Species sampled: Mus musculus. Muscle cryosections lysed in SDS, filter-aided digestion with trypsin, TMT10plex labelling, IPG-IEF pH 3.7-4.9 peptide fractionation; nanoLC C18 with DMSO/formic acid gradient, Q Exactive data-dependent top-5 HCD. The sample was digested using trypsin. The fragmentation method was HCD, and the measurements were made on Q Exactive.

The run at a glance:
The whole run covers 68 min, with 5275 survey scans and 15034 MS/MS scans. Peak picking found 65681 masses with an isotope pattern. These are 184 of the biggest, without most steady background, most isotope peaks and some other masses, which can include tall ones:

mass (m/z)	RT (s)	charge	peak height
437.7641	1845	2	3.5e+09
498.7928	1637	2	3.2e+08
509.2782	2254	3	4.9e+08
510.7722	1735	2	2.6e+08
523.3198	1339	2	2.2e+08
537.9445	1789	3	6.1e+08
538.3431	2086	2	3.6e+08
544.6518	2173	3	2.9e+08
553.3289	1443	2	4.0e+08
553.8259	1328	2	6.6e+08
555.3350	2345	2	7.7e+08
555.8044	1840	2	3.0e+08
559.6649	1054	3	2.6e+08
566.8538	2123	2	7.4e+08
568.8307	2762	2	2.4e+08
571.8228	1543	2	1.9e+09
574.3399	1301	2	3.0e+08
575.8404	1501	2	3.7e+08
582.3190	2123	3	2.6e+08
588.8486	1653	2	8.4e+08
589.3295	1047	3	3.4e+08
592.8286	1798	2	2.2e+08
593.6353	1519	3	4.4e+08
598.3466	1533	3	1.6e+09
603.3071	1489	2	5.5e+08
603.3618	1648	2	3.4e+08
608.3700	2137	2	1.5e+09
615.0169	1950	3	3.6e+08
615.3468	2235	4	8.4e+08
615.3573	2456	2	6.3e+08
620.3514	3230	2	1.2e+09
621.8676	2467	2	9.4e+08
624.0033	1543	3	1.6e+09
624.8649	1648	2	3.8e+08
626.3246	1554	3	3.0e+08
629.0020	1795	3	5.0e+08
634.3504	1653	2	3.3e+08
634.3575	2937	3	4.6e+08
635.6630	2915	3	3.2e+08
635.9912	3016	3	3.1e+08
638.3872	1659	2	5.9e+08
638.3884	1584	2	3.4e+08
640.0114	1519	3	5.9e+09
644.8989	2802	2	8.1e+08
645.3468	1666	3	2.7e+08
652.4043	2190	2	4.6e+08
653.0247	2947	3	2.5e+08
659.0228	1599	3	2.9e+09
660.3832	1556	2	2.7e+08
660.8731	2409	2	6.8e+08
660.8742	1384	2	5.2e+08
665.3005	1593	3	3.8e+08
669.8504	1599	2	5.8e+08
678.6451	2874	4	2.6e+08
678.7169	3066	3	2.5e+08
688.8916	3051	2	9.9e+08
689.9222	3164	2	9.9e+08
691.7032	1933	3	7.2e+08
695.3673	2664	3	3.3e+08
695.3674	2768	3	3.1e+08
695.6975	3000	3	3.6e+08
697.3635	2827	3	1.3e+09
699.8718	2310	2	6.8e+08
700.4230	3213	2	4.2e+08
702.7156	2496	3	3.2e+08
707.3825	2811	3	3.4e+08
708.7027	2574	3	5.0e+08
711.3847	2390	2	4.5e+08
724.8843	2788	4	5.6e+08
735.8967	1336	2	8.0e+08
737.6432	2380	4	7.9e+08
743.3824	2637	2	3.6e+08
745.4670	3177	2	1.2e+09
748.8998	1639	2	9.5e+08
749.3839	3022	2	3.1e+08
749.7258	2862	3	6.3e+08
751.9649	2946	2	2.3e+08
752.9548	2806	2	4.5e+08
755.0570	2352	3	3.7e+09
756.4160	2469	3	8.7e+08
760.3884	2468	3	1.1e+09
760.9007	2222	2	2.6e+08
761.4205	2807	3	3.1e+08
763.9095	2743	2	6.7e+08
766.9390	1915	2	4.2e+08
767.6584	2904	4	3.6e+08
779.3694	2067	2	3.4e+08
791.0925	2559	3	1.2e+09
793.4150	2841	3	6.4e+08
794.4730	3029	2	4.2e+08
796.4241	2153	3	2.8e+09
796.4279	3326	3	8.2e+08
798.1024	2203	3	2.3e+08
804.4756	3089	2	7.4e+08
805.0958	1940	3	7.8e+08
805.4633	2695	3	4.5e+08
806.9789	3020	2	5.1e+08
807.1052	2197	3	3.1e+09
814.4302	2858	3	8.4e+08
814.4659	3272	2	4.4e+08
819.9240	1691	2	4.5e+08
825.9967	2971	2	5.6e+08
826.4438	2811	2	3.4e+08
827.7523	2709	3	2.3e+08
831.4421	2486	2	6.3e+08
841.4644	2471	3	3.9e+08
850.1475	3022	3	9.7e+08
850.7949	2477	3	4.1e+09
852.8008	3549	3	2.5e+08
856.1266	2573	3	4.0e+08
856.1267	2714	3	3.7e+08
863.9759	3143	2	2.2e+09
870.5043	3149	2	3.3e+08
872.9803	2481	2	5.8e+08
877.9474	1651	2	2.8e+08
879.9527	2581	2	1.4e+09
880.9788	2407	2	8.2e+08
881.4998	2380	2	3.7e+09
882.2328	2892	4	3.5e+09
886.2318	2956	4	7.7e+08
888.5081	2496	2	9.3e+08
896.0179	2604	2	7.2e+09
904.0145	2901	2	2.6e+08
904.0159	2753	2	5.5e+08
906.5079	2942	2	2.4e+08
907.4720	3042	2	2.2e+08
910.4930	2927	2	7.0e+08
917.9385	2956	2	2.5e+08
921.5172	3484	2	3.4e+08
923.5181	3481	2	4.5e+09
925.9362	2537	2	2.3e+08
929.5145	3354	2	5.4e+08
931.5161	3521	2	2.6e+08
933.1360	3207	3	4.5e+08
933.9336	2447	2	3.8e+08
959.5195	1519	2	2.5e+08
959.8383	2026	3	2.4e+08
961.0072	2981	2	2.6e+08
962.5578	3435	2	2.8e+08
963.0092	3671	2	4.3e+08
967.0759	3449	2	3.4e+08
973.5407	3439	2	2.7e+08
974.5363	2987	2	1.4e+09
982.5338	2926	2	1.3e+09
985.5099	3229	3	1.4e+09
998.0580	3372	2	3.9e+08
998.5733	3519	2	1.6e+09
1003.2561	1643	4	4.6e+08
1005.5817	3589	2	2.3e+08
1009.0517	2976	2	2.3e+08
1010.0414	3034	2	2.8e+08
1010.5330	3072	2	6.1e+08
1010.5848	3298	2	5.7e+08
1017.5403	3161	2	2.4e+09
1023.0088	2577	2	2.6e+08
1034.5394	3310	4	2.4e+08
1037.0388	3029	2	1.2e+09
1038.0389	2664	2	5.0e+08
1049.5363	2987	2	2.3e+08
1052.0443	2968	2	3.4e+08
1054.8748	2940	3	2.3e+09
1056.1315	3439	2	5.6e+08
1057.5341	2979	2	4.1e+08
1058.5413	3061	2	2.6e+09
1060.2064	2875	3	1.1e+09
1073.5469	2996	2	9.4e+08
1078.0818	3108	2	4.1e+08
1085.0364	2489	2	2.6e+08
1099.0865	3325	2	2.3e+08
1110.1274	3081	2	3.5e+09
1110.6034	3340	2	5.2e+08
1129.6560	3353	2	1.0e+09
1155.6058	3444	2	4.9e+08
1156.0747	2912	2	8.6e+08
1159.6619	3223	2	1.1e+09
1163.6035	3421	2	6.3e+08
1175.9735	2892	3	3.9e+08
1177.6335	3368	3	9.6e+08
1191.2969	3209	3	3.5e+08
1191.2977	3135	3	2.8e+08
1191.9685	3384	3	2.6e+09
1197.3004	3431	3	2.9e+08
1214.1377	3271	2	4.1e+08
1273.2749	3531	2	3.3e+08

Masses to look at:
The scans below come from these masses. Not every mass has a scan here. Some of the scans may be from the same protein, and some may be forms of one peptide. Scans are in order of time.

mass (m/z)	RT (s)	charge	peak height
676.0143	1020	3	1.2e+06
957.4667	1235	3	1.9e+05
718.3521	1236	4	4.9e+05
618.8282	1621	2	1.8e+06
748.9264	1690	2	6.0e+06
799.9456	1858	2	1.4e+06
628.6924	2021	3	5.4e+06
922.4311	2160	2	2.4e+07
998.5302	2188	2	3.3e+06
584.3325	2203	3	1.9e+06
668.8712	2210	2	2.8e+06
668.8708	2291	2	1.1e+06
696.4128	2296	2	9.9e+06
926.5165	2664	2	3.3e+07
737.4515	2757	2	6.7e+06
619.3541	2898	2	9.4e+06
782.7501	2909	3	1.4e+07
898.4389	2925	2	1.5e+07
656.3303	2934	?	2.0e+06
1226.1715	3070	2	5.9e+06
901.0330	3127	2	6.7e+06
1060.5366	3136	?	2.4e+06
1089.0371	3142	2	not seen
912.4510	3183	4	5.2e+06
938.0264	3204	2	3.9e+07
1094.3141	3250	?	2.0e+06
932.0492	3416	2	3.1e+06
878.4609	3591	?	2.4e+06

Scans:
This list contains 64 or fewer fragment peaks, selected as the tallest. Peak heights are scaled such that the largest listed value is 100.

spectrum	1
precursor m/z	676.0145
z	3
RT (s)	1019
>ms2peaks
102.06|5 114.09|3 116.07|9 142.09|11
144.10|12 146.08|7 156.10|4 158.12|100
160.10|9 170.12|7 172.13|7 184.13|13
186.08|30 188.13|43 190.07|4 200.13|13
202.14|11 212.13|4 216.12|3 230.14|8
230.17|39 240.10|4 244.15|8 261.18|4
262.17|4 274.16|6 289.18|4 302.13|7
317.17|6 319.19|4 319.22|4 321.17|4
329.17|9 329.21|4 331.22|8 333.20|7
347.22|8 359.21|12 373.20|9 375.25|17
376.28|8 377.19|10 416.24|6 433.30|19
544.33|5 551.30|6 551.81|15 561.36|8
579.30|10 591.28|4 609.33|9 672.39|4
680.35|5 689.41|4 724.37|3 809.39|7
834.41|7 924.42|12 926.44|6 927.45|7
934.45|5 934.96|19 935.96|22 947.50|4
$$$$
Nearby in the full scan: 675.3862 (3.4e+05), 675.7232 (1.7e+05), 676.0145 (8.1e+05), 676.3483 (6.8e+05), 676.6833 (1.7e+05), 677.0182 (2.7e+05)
Ions assigned:
| m/z | ion |
|---|---|
| 376.28 | y1 |
| 433.30 | y2 |
| 561.36 | y3 |
| 689.41 | y4 |
| 551.81 | y7++ |
| 609.33 | y8++ |
| 724.37 | y10++ |
| 834.41 | y12++ |
| 359.21 | b1 |
| 416.24 | b2 |
| 579.30 | b3 |
| 680.35 | b4 |
| 809.39 | b5 |
| 924.42 | b6 |
| 544.33 | y3-NH3 |
| 672.39 | y4-NH3 |
| 331.22 | a1 |
| 551.30 | a3 |
| 102.06 | imm(E) |
| 230.17 | whole tag |
Best match: (+229.16)-EGYTEDREQQQGK(+229.16)
Reliability: 99%

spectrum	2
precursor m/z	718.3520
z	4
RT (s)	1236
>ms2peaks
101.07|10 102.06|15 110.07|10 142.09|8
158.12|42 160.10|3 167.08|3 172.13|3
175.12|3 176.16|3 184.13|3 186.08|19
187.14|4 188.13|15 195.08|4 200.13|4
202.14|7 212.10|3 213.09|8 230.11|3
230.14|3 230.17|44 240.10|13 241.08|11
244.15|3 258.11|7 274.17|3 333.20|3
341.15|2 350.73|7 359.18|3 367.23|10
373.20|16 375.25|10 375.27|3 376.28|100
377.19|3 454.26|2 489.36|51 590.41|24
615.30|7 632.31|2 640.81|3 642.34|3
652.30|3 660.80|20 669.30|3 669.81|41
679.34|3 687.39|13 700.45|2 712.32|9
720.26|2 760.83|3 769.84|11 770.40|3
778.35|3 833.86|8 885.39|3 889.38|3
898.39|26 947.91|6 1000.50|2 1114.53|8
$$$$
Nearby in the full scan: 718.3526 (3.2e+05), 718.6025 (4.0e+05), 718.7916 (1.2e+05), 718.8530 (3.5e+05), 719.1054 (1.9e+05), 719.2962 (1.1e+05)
Ions assigned:
| m/z | ion |
|---|---|
| 376.28 | y1 |
| 489.36 | y2 |
| 590.41 | y3 |
| 367.23 | b1 |
| 454.26 | b2 |
| 642.34 | b4 |
| 770.40 | b5 |
| 1114.53 | b8 |
| 712.32 | b11++ |
| 769.84 | b12++ |
| 833.86 | b13++ |
| 898.39 | b14++ |
| 947.91 | b15++ |
| 700.45 | y4-H2O |
| 350.73 | y4-H2O++ |
| 377.19 | b5-NH3++ |
| 760.83 | b12-H2O++ |
| 889.38 | b14-H2O++ |
| 212.10 | internal TQ-H2O |
| 230.11 | internal TQ |
| 240.10 | internal QE-H2O |
| 258.11 | internal QE |
| 101.07 | imm(Q) |
| 102.06 | imm(E) |
| 110.07 | imm(H) |
| 230.17 | whole tag |
Best match: (+229.16)-HSSTQTQDGHDDQEVEEQTLK(+229.16)
Reliability: 99%

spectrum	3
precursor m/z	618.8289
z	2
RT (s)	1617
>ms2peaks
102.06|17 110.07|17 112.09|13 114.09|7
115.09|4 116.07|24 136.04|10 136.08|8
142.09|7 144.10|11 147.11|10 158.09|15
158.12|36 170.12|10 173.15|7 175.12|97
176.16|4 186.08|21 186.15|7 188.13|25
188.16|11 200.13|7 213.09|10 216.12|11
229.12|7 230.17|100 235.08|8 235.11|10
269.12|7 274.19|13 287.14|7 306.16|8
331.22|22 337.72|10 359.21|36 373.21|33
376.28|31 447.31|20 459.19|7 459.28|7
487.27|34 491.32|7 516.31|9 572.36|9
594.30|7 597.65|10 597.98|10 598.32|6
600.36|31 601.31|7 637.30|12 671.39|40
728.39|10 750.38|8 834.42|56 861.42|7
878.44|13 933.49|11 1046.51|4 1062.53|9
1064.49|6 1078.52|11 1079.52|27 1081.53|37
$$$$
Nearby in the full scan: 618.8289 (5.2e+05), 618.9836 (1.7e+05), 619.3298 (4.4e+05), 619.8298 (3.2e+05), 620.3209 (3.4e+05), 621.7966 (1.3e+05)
Ions assigned:
| m/z | ion |
|---|---|
| 175.12 | y1 |
| 516.31 | y4 |
| 750.38 | y6 |
| 878.44 | y8 |
| 359.21 | b1 |
| 487.27 | b3 |
| 933.49 | b7 |
| 1062.53 | b8 |
| 158.09 | y1-NH3 |
| 287.14 | y2-NH3 |
| 861.42 | y8-NH3 |
| 331.22 | a1 |
| 459.28 | a3 |
| 102.06 | imm(E) |
| 112.09 | imm(R-NH3) |
| 230.17 | whole tag |
Best match: (+229.16)-EAGM(+15.99)SVLER
Reliability: 60%
Alternative assignments: none of these, 40%

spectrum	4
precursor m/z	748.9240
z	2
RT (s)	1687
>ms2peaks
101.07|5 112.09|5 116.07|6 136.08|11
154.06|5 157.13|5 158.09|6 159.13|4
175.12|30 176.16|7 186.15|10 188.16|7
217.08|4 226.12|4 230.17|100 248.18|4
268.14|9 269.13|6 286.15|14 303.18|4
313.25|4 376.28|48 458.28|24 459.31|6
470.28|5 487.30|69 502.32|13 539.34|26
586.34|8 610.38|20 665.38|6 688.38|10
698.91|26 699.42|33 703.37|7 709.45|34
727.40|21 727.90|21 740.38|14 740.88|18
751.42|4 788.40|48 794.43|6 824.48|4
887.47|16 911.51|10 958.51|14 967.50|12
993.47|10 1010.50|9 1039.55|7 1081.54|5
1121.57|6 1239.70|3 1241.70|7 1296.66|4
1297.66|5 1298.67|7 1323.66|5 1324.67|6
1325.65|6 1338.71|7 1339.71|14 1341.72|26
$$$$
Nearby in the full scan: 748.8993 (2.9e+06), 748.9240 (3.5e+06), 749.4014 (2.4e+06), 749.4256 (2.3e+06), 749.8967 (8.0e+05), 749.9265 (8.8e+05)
Ions assigned:
| m/z | ion |
|---|---|
| 376.28 | y1 |
| 539.34 | y2 |
| 610.38 | y3 |
| 709.45 | y4 |
| 824.48 | y5 |
| 911.51 | y6 |
| 1039.55 | y7 |
| 458.28 | b1 |
| 586.34 | b2 |
| 788.40 | b4 |
| 887.47 | b5 |
| 958.51 | b6 |
| 1121.57 | b7 |
| 101.07 | imm(Q) |
| 136.08 | imm(Y) |
| 230.17 | whole tag |
Best match: (+229.16)-K(+100.02)QSDVAYK(+229.16)
Reliability: 90%

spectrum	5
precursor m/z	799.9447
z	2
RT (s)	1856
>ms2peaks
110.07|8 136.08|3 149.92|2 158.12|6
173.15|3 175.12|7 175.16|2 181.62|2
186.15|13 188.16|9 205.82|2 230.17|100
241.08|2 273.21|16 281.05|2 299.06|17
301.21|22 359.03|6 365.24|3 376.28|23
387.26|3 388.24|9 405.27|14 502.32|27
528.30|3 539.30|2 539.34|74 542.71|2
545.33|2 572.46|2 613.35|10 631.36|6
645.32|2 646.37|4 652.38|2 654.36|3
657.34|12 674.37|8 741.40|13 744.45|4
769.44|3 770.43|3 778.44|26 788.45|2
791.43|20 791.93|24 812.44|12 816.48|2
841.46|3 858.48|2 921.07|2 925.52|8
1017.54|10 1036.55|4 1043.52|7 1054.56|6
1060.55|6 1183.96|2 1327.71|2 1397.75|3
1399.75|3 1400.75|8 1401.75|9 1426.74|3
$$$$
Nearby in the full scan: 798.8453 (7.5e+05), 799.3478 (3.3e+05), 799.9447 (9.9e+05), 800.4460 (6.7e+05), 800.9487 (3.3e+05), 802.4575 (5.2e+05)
Ions assigned:
| m/z | ion |
|---|---|
| 376.28 | y1 |
| 539.34 | y2 |
| 654.36 | y3 |
| 741.40 | y4 |
| 812.44 | y5 |
| 925.52 | y6 |
| 1054.56 | y7 |
| 301.21 | b1 |
| 388.24 | b2 |
| 545.33 | b3 |
| 674.37 | b4 |
| 1060.55 | b8 |
| 1036.55 | y7-H2O |
| 528.30 | b3-NH3 |
| 657.34 | b4-NH3 |
| 769.44 | b5-H2O |
| 770.43 | b5-NH3 |
| 841.46 | b6-NH3 |
| 1043.52 | b8-NH3 |
| 273.21 | a1 |
| 646.37 | a4 |
| 791.43 | precursor-NH3++ |
| 136.08 | imm(Y) |
| 230.17 | whole tag |
| 791.93 | precursor-NH3++ iso1 |
Best match: (+229.16)-ASR(+0.98)EIASDYK(+229.16)
Reliability: 85%
Alternative assignments: none of these, 15%

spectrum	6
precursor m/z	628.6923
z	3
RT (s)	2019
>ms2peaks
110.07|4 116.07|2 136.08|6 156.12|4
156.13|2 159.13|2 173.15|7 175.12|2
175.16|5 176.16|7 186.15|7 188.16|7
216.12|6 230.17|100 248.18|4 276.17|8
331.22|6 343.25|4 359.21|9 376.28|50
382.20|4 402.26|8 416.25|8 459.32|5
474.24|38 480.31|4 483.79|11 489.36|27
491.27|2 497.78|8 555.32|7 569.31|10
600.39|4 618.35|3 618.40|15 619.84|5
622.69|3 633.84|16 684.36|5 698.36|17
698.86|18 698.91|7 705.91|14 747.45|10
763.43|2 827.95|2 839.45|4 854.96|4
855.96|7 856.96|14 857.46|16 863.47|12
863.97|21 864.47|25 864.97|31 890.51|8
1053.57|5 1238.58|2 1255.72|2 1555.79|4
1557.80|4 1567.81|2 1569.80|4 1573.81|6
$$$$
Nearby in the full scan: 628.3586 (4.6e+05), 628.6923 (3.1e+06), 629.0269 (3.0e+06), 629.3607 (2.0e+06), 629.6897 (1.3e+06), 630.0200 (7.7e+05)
Ions assigned: no assignments
Best match: unassigned

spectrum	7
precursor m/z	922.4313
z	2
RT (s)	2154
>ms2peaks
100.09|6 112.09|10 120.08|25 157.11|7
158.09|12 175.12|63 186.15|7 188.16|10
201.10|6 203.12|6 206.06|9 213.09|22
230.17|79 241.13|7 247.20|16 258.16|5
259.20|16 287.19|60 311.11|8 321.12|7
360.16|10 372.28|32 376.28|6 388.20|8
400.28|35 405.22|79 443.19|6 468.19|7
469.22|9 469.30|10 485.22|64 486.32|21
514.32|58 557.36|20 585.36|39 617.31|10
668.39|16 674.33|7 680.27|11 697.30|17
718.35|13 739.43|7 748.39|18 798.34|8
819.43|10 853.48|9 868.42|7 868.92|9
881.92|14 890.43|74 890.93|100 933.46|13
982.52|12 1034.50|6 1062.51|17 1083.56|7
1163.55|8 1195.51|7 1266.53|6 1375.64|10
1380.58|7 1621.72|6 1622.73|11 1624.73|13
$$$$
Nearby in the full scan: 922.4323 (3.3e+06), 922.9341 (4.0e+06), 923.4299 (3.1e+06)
Ions assigned:
| m/z | ion |
|---|---|
| 175.12 | y1 |
| 469.22 | y3 |
| 287.19 | b1 |
| 400.28 | b2 |
| 514.32 | b3 |
| 585.36 | b4 |
| 748.39 | b5 |
| 819.43 | b6 |
| 933.46 | b7 |
| 1062.51 | b8 |
| 1163.55 | b9 |
| 1375.64 | b11 |
| 157.11 | y1-H2O |
| 158.09 | y1-NH3 |
| 258.16 | y2-CH4SO |
| 405.22 | y3-CH4SO |
| 617.31 | y5-CH4SO |
| 718.35 | y6-CH4SO |
| 1195.51 | y10-CH4SO |
| 1380.58 | y12-CH4SO |
| 259.20 | a1 |
| 372.28 | a2 |
| 486.32 | a3 |
| 557.36 | a4 |
| 890.43 | precursor-CH4SO++ |
| 360.16 | internal PDF |
| 112.09 | imm(R-NH3) |
| 120.08 | imm(F) |
| 230.17 | whole tag |
| 890.93 | precursor-CH4SO++ iso1 |
Best match: (+229.16)-GLNAM(+31.99)ANETPDFM(+15.99)R
Reliability: 90%

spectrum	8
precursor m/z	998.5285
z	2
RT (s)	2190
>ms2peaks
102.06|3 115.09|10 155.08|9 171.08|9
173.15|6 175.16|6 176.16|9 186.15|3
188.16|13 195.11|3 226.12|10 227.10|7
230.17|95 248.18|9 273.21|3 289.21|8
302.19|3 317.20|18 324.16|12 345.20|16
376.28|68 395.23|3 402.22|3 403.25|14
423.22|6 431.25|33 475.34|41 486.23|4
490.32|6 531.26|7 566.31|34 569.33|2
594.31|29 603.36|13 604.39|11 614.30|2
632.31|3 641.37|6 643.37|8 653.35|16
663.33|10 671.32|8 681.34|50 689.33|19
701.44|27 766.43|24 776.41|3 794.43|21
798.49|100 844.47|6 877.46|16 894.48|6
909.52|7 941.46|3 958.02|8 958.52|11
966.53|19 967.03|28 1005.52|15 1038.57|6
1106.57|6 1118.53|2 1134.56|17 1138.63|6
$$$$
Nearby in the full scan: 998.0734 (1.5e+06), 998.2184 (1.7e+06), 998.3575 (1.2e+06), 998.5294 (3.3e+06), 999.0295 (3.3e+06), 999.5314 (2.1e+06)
Ions assigned:
| m/z | ion |
|---|---|
| 376.28 | y1 |
| 475.34 | y2 |
| 604.39 | y3 |
| 701.44 | y4 |
| 798.49 | y5 |
| 317.20 | b1 |
| 431.25 | b2 |
| 594.31 | b3 |
| 681.34 | b4 |
| 794.43 | b5 |
| 941.46 | b6 |
| 909.52 | y6-H2O |
| 1038.57 | y7-NH3 |
| 1138.63 | y8-CH4SO |
| 663.33 | b4-H2O |
| 776.41 | b5-H2O |
| 877.46 | b6-CH4SO |
| 1005.52 | b7-CH4SO |
| 1134.56 | b8-CH4SO |
| 289.21 | a1 |
| 403.25 | a2 |
| 566.31 | a3 |
| 653.35 | a4 |
| 766.43 | a5 |
| 966.53 | precursor-CH4SO++ |
| 195.11 | internal PP |
| 227.10 | internal EP |
| 324.16 | internal EPP |
| 423.22 | internal PPEV |
| 102.06 | imm(E) |
| 230.17 | whole tag |
| 967.03 | precursor-CH4SO++ iso1 |
Best match: (+229.16)-SNYSIM(+15.99)QEPPEVK(+229.16)
Reliability: 99%

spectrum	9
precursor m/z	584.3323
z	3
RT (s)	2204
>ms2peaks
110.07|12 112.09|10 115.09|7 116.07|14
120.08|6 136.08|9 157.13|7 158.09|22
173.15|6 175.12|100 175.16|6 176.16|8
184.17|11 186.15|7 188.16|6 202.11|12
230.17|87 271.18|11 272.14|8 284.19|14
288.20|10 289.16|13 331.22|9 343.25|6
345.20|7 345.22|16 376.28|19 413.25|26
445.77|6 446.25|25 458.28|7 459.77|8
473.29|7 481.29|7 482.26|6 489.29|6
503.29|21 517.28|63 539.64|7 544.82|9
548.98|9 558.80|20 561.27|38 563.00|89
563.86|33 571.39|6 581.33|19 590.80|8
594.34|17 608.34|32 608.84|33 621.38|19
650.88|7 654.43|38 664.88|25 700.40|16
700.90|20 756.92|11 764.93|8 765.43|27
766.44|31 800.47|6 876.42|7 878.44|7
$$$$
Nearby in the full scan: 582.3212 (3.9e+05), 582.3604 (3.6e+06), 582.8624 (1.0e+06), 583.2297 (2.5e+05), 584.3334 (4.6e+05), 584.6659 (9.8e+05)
Ions assigned:
| m/z | ion |
|---|---|
| 175.12 | y1 |
| 288.20 | y2 |
| 571.39 | y5 |
| 331.22 | b1 |
| 446.25 | b2 |
| 561.27 | b3 |
| 459.77 | b4++ |
| 517.28 | b5++ |
| 590.80 | b6++ |
| 158.09 | y1-NH3 |
| 271.18 | y2-NH3 |
| 654.43 | y6-CH4SO |
| 563.00 | precursor-CH4SO+++ |
| 112.09 | imm(R-NH3) |
| 230.17 | whole tag |
Best match: (+229.16)-TDDK(+229.16)DM(+15.99)VLALR
Reliability: 99%

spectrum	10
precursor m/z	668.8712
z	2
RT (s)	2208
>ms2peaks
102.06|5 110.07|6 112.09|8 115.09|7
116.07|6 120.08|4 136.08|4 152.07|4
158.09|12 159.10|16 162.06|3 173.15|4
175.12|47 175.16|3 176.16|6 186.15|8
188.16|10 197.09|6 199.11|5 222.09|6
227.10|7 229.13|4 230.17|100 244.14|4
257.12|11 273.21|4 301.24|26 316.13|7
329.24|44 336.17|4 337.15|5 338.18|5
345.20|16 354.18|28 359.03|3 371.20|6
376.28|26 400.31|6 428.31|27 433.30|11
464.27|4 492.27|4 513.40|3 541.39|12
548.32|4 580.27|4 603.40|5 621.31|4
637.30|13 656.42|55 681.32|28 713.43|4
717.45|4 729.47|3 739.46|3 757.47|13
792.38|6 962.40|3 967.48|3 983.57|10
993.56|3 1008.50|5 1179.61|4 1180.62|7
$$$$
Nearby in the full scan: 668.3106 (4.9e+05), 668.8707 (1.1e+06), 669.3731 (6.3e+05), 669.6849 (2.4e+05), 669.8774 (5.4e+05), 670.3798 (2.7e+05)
Ions assigned: no assignments
Best match: no peptide assigned

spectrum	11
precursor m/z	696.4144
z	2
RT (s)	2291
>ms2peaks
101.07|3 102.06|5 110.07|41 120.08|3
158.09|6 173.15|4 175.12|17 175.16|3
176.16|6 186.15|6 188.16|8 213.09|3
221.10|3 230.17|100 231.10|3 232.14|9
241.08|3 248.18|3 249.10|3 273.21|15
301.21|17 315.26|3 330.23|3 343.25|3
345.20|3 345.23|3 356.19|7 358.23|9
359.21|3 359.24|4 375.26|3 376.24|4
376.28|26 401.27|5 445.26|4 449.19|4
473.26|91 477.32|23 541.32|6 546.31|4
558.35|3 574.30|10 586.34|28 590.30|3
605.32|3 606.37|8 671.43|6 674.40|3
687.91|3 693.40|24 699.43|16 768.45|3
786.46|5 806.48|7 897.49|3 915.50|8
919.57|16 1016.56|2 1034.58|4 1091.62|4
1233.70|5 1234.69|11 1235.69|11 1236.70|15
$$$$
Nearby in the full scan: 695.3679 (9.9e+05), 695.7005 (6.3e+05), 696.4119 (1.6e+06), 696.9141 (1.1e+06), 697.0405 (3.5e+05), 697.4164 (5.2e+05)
Ions assigned:
| m/z | ion |
|---|---|
| 376.28 | y1 |
| 477.32 | y2 |
| 606.37 | y3 |
| 693.40 | y4 |
| 806.48 | y5 |
| 919.57 | y6 |
| 1091.62 | y8 |
| 546.31 | y8++ |
| 301.21 | b1 |
| 358.23 | b2 |
| 473.26 | b3 |
| 586.34 | b4 |
| 699.43 | b5 |
| 786.46 | b6 |
| 915.50 | b7 |
| 1016.56 | b8 |
| 768.45 | b6-H2O |
| 897.49 | b7-H2O |
| 273.21 | a1 |
| 330.23 | a2 |
| 445.26 | a3 |
| 558.35 | a4 |
| 671.43 | a5 |
| 213.09 | internal ET-H2O |
| 231.10 | internal ET |
| 102.06 | imm(E) |
| 230.17 | whole tag |
Best match: (+229.16)-AGDLISETK(+229.16)
Reliability: 99%

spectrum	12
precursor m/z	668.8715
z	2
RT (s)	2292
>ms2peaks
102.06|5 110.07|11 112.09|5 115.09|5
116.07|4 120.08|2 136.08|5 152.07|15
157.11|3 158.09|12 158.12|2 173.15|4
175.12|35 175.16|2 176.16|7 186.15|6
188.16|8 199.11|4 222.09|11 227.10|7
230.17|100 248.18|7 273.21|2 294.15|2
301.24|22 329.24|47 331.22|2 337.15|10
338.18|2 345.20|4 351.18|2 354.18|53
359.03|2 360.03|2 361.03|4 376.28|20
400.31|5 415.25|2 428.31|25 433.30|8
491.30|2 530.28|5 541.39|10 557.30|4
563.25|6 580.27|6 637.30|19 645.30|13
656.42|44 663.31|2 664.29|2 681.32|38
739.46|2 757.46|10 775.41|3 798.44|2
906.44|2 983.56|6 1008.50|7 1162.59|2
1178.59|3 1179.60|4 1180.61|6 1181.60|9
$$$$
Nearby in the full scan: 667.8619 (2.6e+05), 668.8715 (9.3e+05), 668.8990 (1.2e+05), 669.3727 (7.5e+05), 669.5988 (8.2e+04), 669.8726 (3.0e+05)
Ions assigned: no assignments
Best match: none found

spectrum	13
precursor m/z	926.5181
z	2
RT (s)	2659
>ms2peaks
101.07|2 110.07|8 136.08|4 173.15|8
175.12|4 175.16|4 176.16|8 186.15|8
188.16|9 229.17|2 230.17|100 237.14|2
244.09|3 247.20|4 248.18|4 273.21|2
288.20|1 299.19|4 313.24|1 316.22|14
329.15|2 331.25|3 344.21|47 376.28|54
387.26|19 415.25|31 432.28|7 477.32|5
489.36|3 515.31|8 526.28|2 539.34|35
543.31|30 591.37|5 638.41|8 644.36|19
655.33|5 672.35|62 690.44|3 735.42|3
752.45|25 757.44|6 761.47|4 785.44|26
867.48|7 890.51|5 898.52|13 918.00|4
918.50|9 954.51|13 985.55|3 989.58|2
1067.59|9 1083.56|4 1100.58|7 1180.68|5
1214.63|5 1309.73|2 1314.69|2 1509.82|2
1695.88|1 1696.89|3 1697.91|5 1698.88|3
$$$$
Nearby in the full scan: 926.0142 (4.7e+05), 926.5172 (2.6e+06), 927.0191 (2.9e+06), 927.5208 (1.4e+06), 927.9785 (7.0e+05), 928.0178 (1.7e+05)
Ions assigned:
| m/z | ion |
|---|---|
| 376.28 | y1 |
| 539.34 | y2 |
| 638.41 | y3 |
| 752.45 | y4 |
| 867.48 | y5 |
| 954.51 | y6 |
| 1067.59 | y7 |
| 1180.68 | y8 |
| 1309.73 | y9 |
| 344.21 | b1 |
| 415.25 | b2 |
| 543.31 | b3 |
| 672.35 | b4 |
| 785.44 | b5 |
| 898.52 | b6 |
| 985.55 | b7 |
| 1100.58 | b8 |
| 1214.63 | b9 |
| 735.42 | y4-NH3 |
| 526.28 | b3-NH3 |
| 655.33 | b4-NH3 |
| 1083.56 | b8-NH3 |
| 316.22 | a1 |
| 387.26 | a2 |
| 515.31 | a3 |
| 644.36 | a4 |
| 757.44 | a5 |
| 918.00 | precursor-NH3++ |
| 329.15 | internal AQE |
| 101.07 | imm(Q) |
| 136.08 | imm(Y) |
| 230.17 | whole tag |
Best match: (+229.16)-NAQEILSDNVYK(+229.16)
Reliability: 99%

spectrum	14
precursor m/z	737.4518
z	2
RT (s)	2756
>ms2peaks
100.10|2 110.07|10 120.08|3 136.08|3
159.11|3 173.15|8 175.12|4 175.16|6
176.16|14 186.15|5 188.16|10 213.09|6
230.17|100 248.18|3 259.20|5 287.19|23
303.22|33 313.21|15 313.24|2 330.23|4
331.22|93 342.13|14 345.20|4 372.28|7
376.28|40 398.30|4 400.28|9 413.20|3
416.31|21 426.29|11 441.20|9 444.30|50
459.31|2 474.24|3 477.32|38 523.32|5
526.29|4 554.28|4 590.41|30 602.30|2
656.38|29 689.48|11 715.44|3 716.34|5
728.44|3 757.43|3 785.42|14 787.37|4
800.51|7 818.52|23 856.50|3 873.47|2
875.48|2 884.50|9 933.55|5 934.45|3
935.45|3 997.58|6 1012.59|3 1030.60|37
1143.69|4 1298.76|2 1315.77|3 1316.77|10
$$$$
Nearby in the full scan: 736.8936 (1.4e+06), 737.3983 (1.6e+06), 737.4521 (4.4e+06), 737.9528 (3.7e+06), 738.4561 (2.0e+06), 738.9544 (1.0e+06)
Ions assigned:
| m/z | ion |
|---|---|
| 376.28 | y1 |
| 477.32 | y2 |
| 590.41 | y3 |
| 689.48 | y4 |
| 818.52 | y5 |
| 933.55 | y6 |
| 1030.60 | y7 |
| 1143.69 | y8 |
| 331.22 | b1 |
| 444.30 | b2 |
| 656.38 | b4 |
| 785.42 | b5 |
| 884.50 | b6 |
| 997.58 | b7 |
| 459.31 | y2-H2O |
| 800.51 | y5-H2O |
| 1012.59 | y7-H2O |
| 426.29 | b2-H2O |
| 303.22 | a1 |
| 416.31 | a2 |
| 757.43 | a5 |
| 856.50 | a6 |
| 728.44 | precursor-H2O++ |
| 213.09 | internal PD |
| 342.13 | internal PDE |
| 441.20 | internal PDEV |
| 554.28 | internal PDEVL |
| 230.17 | whole tag |
Best match: (+229.16)-TLPDEVLTK(+229.16)
Reliability: 99%

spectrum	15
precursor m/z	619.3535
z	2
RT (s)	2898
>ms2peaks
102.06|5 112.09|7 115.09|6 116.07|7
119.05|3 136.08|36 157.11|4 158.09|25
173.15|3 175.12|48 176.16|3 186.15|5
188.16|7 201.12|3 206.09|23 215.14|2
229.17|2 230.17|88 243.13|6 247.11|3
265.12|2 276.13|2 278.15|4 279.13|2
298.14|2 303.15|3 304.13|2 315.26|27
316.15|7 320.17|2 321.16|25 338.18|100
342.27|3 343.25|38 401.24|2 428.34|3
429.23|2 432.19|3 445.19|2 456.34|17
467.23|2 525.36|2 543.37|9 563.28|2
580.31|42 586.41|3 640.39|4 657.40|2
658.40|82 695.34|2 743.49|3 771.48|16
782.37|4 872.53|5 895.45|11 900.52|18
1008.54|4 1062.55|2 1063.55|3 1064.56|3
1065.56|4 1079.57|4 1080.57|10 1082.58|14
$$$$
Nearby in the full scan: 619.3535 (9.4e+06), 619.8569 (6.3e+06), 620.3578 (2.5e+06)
Ions assigned:
| m/z | ion |
|---|---|
| 175.12 | y1 |
| 338.18 | y2 |
| 467.23 | y3 |
| 580.31 | y4 |
| 695.34 | y5 |
| 782.37 | y6 |
| 895.45 | y7 |
| 343.25 | b1 |
| 456.34 | b2 |
| 543.37 | b3 |
| 658.40 | b4 |
| 771.48 | b5 |
| 900.52 | b6 |
| 157.11 | y1-H2O |
| 158.09 | y1-NH3 |
| 320.17 | y2-H2O |
| 321.16 | y2-NH3 |
| 563.28 | y4-NH3 |
| 525.36 | b3-H2O |
| 640.39 | b4-H2O |
| 315.26 | a1 |
| 428.34 | a2 |
| 743.49 | a5 |
| 872.53 | a6 |
| 201.12 | internal LS |
| 215.14 | internal LE-CO |
| 243.13 | internal LE |
| 298.14 | internal LSD-H2O |
| 316.15 | internal LSD |
| 429.23 | internal LSDL |
| 445.19 | internal SDLE |
| 102.06 | imm(E) |
| 112.09 | imm(R-NH3) |
| 136.08 | imm(Y) |
| 230.17 | whole tag |
Best match: (+229.16)-ILSDLEYR
Reliability: 99%

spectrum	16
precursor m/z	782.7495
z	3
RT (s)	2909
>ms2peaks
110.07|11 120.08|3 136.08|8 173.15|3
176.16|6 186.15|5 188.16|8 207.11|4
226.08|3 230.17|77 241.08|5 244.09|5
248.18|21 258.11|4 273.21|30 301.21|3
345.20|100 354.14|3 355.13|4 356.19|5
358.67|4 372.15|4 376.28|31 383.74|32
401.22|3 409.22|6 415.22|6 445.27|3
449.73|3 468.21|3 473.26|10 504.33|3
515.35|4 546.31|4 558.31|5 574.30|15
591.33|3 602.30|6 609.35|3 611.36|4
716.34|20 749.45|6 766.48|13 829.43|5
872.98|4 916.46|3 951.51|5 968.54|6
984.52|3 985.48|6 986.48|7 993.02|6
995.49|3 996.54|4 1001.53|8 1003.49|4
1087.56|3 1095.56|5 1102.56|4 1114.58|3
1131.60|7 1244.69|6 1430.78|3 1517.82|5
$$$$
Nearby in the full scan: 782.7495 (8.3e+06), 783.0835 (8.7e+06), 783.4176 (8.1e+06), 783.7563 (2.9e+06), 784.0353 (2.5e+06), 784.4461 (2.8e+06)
Ions assigned:
| m/z | ion |
|---|---|
| 376.28 | y1 |
| 766.48 | y4 |
| 383.74 | y4++ |
| 968.54 | y6 |
| 1131.60 | y7 |
| 1244.69 | y8 |
| 1430.78 | y10 |
| 1517.82 | y11 |
| 872.98 | y13++ |
| 1001.53 | y15++ |
| 345.20 | b1 |
| 473.26 | b2 |
| 602.30 | b3 |
| 716.34 | b4 |
| 829.43 | b5 |
| 916.46 | b6 |
| 1003.49 | b7 |
| 1102.56 | b8 |
| 515.35 | y2-NH3 |
| 749.45 | y4-NH3 |
| 951.51 | y6-NH3 |
| 1114.58 | y7-NH3 |
| 993.02 | y15-NH3++ |
| 985.48 | b7-H2O |
| 445.27 | a2 |
| 574.30 | a3 |
| 226.08 | internal EN-H2O |
| 244.09 | internal EN |
| 258.11 | internal QE |
| 354.14 | internal QEN-H2O |
| 372.15 | internal QEN |
| 120.08 | imm(F) |
| 136.08 | imm(Y) |
| 230.17 | whole tag |
| 986.48 | b7-H2O iso1 |
Best match: (+229.16)-N(+0.98)QENISSVLYSDSFRK(+229.16)
Reliability: 99%

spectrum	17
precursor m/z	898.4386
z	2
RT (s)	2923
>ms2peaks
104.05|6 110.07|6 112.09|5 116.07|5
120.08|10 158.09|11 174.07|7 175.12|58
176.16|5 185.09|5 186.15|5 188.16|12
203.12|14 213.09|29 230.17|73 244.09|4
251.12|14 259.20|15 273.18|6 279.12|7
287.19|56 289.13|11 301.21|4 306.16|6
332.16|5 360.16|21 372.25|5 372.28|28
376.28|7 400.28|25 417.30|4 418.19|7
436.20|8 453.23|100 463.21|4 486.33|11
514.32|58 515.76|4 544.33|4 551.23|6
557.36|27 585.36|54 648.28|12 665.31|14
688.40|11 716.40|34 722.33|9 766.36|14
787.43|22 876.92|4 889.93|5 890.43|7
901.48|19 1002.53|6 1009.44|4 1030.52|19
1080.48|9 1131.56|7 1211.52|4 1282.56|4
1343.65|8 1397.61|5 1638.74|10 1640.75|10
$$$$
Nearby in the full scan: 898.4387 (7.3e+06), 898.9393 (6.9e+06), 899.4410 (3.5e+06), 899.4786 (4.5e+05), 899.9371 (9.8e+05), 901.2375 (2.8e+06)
Against scan 7, this peptide measures about 47.99 Da lighter. Shared peaks include scan 7's b1, b2, b3, b4 and y1.
Ions assigned:
| m/z | ion |
|---|---|
| 175.12 | y1 |
| 306.16 | y2 |
| 453.23 | y3 |
| 665.31 | y5 |
| 766.36 | y6 |
| 1009.44 | y8 |
| 1080.48 | y9 |
| 1211.52 | y10 |
| 1282.56 | y11 |
| 287.19 | b1 |
| 400.28 | b2 |
| 514.32 | b3 |
| 585.36 | b4 |
| 716.40 | b5 |
| 787.43 | b6 |
| 901.48 | b7 |
| 1030.52 | b8 |
| 1131.56 | b9 |
| 1343.65 | b11 |
| 158.09 | y1-NH3 |
| 289.13 | y2-NH3 |
| 436.20 | y3-NH3 |
| 551.23 | y4-NH3 |
| 648.28 | y5-NH3 |
| 259.20 | a1 |
| 372.28 | a2 |
| 486.33 | a3 |
| 557.36 | a4 |
| 688.40 | a5 |
| 1002.53 | a8 |
| 889.93 | precursor-NH3++ |
| 185.09 | internal PD-CO |
| 213.09 | internal PD |
| 244.09 | internal NE |
| 251.12 | internal FM-CO |
| 279.12 | internal FM |
| 360.16 | internal PDF |
| 104.05 | imm(M) |
| 112.09 | imm(R-NH3) |
| 120.08 | imm(F) |
| 230.17 | whole tag |
| 890.43 | precursor-NH3++ iso1 |
Best match: (+229.16)-GLNAMANETPDFMR
Reliability: 99%

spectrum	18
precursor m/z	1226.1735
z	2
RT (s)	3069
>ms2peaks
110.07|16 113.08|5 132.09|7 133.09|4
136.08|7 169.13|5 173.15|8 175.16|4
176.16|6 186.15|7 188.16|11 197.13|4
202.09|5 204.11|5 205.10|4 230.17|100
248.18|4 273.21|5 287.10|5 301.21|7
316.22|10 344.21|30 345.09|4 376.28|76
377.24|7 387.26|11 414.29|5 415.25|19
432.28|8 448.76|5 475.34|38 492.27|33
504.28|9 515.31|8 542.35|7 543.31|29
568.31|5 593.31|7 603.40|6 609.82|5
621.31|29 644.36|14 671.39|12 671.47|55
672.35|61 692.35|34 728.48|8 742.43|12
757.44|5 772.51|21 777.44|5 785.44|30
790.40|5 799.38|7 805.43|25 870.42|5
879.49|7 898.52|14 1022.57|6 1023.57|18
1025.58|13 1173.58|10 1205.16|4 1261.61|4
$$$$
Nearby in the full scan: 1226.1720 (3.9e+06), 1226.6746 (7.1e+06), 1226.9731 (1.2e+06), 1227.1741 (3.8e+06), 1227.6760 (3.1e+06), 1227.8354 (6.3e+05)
Ions assigned:
| m/z | ion |
|---|---|
| 376.28 | y1 |
| 475.34 | y2 |
| 671.47 | y4 |
| 772.51 | y5 |
| 344.21 | b1 |
| 415.25 | b2 |
| 543.31 | b3 |
| 672.35 | b4 |
| 785.44 | b5 |
| 898.52 | b6 |
| 1173.58 | b8 |
| 316.22 | a1 |
| 387.26 | a2 |
| 515.31 | a3 |
| 644.36 | a4 |
| 757.44 | a5 |
| 169.13 | internal PV-CO |
| 197.13 | internal PV |
| 136.08 | imm(Y) |
| 230.17 | whole tag |
Best match: (+229.16)-NAQEILC(+57.02)DSVYRTPVVK(+229.16) picked at isotope +1
Reliability: 90%

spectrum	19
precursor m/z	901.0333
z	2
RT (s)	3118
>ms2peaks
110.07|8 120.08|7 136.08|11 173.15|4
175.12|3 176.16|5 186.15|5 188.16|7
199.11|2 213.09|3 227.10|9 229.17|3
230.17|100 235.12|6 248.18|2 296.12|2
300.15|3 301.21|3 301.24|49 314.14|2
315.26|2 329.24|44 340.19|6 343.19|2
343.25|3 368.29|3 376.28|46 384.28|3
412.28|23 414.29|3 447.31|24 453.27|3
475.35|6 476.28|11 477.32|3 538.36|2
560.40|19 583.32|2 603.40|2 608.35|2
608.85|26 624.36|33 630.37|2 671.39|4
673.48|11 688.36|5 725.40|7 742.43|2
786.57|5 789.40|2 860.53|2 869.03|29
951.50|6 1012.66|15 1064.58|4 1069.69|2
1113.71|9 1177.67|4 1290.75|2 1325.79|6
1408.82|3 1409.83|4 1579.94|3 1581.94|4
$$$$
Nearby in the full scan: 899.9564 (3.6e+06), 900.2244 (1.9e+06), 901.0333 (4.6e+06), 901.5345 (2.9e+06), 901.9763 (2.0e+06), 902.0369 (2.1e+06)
Ions assigned:
| m/z | ion |
|---|---|
| 376.28 | y1 |
| 447.31 | y2 |
| 560.40 | y3 |
| 673.48 | y4 |
| 786.57 | y5 |
| 1012.66 | y7 |
| 1113.71 | y8 |
| 1325.79 | y10 |
| 329.24 | b1 |
| 476.28 | b2 |
| 688.36 | b4 |
| 789.40 | b5 |
| 1408.82 | y11-CH4SO |
| 412.28 | b2-CH4SO |
| 624.36 | b4-CH4SO |
| 725.40 | b5-CH4SO |
| 951.50 | b7-CH4SO |
| 1064.58 | b8-CH4SO |
| 1177.67 | b9-CH4SO |
| 1290.75 | b10-CH4SO |
| 301.24 | a1 |
| 869.03 | precursor-CH4SO++ |
| 296.12 | internal PDT-H2O |
| 314.14 | internal PDT |
| 340.19 | internal PEI |
| 453.27 | internal PEIL |
| 230.17 | whole tag |
| 1409.83 | y11-CH4SO iso1 |
Best match: (+229.16)-VM(+15.99)PDTPEILLAK(+229.16)
Reliability: 99%

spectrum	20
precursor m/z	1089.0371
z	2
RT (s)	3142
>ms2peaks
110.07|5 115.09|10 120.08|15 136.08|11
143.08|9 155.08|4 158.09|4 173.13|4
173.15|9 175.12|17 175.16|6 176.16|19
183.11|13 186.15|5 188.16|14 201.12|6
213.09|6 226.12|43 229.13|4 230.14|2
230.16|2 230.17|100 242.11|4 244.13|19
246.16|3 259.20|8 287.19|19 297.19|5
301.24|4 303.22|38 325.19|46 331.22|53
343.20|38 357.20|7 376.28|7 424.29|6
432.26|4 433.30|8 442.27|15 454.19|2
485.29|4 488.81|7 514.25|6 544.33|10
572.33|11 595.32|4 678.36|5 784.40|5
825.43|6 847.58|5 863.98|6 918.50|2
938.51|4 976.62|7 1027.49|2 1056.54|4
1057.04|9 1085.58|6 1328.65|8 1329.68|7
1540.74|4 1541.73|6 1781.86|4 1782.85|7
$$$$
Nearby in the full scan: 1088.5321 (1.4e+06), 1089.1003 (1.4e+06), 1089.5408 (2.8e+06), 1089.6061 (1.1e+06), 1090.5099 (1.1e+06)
Ions assigned:
| m/z | ion |
|---|---|
| 175.12 | y1 |
| 246.16 | y2 |
| 432.26 | y4 |
| 595.32 | y5 |
| 331.22 | b1 |
| 485.29 | b3 |
| 572.33 | b4 |
| 784.40 | b6 |
| 1027.49 | b8 |
| 158.09 | y1-NH3 |
| 229.13 | y2-NH3 |
| 678.36 | y6-CH4SO |
| 825.43 | y7-CH4SO |
| 938.51 | y8-CH4SO |
| 1085.58 | y9-CH4SO |
| 1540.74 | y13-CH4SO |
| 1781.86 | y16-CH4SO |
| 303.22 | a1 |
| 544.33 | a4 |
| 1056.54 | precursor-CH4SO++ |
| 242.11 | internal PGS |
| 454.19 | internal PGSPD |
| 120.08 | imm(F) |
| 136.08 | imm(Y) |
| 230.17 | whole tag |
| 1057.04 | precursor-CH4SO++ iso1 |
| 1782.85 | y16-CH4SO iso1 |
Best match: (+229.16)-TPGSPDNEFLFM(+15.99)YSVAR picked at isotope +1
Reliability: 99%

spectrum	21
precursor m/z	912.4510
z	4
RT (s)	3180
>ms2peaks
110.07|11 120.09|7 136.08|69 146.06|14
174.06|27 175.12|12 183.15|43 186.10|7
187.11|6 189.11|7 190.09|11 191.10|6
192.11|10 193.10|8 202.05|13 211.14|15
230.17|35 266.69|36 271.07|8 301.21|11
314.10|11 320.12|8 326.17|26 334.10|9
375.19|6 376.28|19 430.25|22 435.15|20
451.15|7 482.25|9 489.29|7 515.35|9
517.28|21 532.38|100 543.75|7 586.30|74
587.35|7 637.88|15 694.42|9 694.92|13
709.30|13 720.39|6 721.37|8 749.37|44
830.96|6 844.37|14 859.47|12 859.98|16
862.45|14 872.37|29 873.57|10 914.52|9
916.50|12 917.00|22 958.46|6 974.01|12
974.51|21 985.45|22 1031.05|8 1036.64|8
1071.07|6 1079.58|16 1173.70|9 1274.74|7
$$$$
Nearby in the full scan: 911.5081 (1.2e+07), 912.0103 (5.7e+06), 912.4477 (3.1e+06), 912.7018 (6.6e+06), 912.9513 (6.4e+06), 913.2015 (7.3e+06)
Ions assigned: no assignments
Best match: unknown

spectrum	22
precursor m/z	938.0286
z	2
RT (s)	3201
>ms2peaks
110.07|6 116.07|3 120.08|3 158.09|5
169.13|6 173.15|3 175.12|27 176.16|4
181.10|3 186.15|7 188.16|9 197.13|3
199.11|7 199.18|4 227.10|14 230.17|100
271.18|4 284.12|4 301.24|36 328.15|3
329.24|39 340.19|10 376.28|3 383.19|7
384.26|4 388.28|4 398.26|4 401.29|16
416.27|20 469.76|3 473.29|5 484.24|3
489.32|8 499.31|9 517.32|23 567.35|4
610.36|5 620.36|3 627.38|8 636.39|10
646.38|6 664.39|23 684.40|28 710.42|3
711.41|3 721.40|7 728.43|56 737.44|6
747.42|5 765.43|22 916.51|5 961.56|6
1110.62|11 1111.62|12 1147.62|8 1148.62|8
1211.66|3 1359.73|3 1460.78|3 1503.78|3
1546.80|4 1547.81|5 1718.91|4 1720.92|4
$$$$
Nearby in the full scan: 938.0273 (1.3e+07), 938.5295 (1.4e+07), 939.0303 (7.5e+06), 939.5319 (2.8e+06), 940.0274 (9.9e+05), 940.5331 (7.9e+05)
Ions assigned:
| m/z | ion |
|---|---|
| 175.12 | y1 |
| 401.29 | y3 |
| 627.38 | y5 |
| 728.43 | y6 |
| 1110.62 | y10 |
| 1211.66 | y11 |
| 329.24 | b1 |
| 416.27 | b2 |
| 517.32 | b3 |
| 664.39 | b4 |
| 765.43 | b5 |
| 961.56 | b7 |
| 1147.62 | b9 |
| 158.09 | y1-NH3 |
| 271.18 | y2-NH3 |
| 384.26 | y3-NH3 |
| 610.36 | y5-NH3 |
| 710.42 | y6-H2O |
| 398.26 | b2-H2O |
| 499.31 | b3-H2O |
| 646.38 | b4-H2O |
| 747.42 | b5-H2O |
| 301.24 | a1 |
| 388.28 | a2 |
| 489.32 | a3 |
| 636.39 | a4 |
| 737.44 | a5 |
| 169.13 | internal PV-CO |
| 181.10 | internal TP-H2O |
| 197.13 | internal PV |
| 199.11 | internal TP |
| 227.10 | internal PE |
| 328.15 | internal TPE |
| 340.19 | internal PEL |
| 383.19 | internal PVAD |
| 484.24 | internal PVADT |
| 120.08 | imm(F) |
| 230.17 | whole tag |
| 1111.62 | y10 iso1 |
| 1148.62 | b9 iso1 |
Best match: (+229.16)-VSTFTPVADTPELLR
Reliability: 99%

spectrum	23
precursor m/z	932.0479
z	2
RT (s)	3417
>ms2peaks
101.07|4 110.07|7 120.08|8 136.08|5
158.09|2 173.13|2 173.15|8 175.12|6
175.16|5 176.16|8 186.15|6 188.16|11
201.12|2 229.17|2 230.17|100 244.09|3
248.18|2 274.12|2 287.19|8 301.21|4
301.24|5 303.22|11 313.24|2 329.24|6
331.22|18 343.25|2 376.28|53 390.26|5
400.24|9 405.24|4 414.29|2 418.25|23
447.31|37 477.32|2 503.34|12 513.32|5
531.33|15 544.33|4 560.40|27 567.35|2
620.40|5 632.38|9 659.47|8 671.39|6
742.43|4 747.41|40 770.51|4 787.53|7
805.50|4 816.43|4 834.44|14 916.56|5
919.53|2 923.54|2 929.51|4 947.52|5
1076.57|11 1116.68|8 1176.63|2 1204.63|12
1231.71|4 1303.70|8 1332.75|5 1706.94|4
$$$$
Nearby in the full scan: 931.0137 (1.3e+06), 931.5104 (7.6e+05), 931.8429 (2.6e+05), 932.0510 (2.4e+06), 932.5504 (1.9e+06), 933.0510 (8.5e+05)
Ions assigned:
| m/z | ion |
|---|---|
| 376.28 | y1 |
| 447.31 | y2 |
| 560.40 | y3 |
| 659.47 | y4 |
| 787.53 | y5 |
| 916.56 | y6 |
| 1116.68 | y8 |
| 1231.71 | y9 |
| 1332.75 | y10 |
| 331.22 | b1 |
| 418.25 | b2 |
| 531.33 | b3 |
| 632.38 | b4 |
| 747.41 | b5 |
| 834.44 | b6 |
| 947.52 | b7 |
| 1076.57 | b8 |
| 1204.63 | b9 |
| 1303.70 | b10 |
| 770.51 | y5-NH3 |
| 400.24 | b2-H2O |
| 513.32 | b3-H2O |
| 816.43 | b6-H2O |
| 929.51 | b7-H2O |
| 303.22 | a1 |
| 390.26 | a2 |
| 503.34 | a3 |
| 919.53 | a7 |
| 1176.63 | a9 |
| 923.54 | precursor-NH3++ |
| 173.13 | internal SI-CO |
| 201.12 | internal SI |
| 101.07 | imm(Q) |
| 230.17 | whole tag |
Best match: (+229.16)-TSITDSLEQVLAK(+229.16)
Reliability: 99%

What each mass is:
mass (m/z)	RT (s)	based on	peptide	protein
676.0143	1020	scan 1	(+229.16)-EGYTEDREQQQGK(+229.16)	Nrap
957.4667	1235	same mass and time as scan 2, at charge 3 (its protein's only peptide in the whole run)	(+229.16)-HSSTQTQDGHDDQEVEEQTLK(+229.16)	Akap9 (rests on one peptide)
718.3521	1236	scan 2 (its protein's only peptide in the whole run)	(+229.16)-HSSTQTQDGHDDQEVEEQTLK(+229.16)	Akap9 (rests on one peptide)
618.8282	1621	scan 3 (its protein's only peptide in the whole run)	(+229.16)-EAGM(+15.99)SVLER (uncertain)	Tnks1bp1, if the peptide is right (rests on one peptide)
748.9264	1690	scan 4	(+229.16)-K(+100.02)QSDVAYK(+229.16)	Neb
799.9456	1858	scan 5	(+229.16)-ASR(+0.98)EIASDYK(+229.16)	Neb
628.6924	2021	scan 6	unknown	-
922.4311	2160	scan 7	(+229.16)-GLNAM(+31.99)ANETPDFM(+15.99)R	Neb
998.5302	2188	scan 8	(+229.16)-SNYSIM(+15.99)QEPPEVK(+229.16)	Neb
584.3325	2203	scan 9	(+229.16)-TDDK(+229.16)DM(+15.99)VLALR	Neb
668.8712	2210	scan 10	unknown	-
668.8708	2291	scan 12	unknown	-
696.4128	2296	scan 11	(+229.16)-AGDLISETK(+229.16)	Nrap
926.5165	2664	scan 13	(+229.16)-NAQEILSDNVYK(+229.16)	Neb
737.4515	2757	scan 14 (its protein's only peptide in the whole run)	(+229.16)-TLPDEVLTK(+229.16)	Api5 (rests on one peptide)
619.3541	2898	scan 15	(+229.16)-ILSDLEYR	Neb
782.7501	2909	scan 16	(+229.16)-N(+0.98)QENISSVLYSDSFRK(+229.16)	Neb
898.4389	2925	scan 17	(+229.16)-GLNAMANETPDFMR	Neb
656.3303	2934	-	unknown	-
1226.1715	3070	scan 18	(+229.16)-NAQEILC(+57.02)DSVYRTPVVK(+229.16) picked at isotope +1	Neb
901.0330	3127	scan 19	(+229.16)-VM(+15.99)PDTPEILLAK(+229.16)	Neb
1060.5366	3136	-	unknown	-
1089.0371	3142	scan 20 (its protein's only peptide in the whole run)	(+229.16)-TPGSPDNEFLFM(+15.99)YSVAR picked at isotope +1	Ubr3 (rests on one peptide)
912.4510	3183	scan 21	unknown	-
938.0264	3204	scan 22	(+229.16)-VSTFTPVADTPELLR	Nrap
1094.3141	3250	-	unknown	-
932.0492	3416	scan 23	(+229.16)-TSITDSLEQVLAK(+229.16)	Neb
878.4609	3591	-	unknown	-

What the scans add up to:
- Scans 1, 11 and 22: 3 peptides of Nebulin-related-anchoring protein (Nrap, Q80XB4). These scans cover residues 153-165, 199-213 and 1435-1443 of its 1728 residues.
- Scans 4, 5, 7, 8, 9, 13, 15, 16, 17, 18, 19 and 23: 11 peptides of Nebulin (Neb, A0A571BF58). These scans cover residues 3667-3679, 3751-3760, 3946-3957, 4619-4635, 5286-5293, 5313-5324, 6356-6366, 6459-6471, 6479-6486, 6782-6795 and 7245-7260 of its 7523 residues.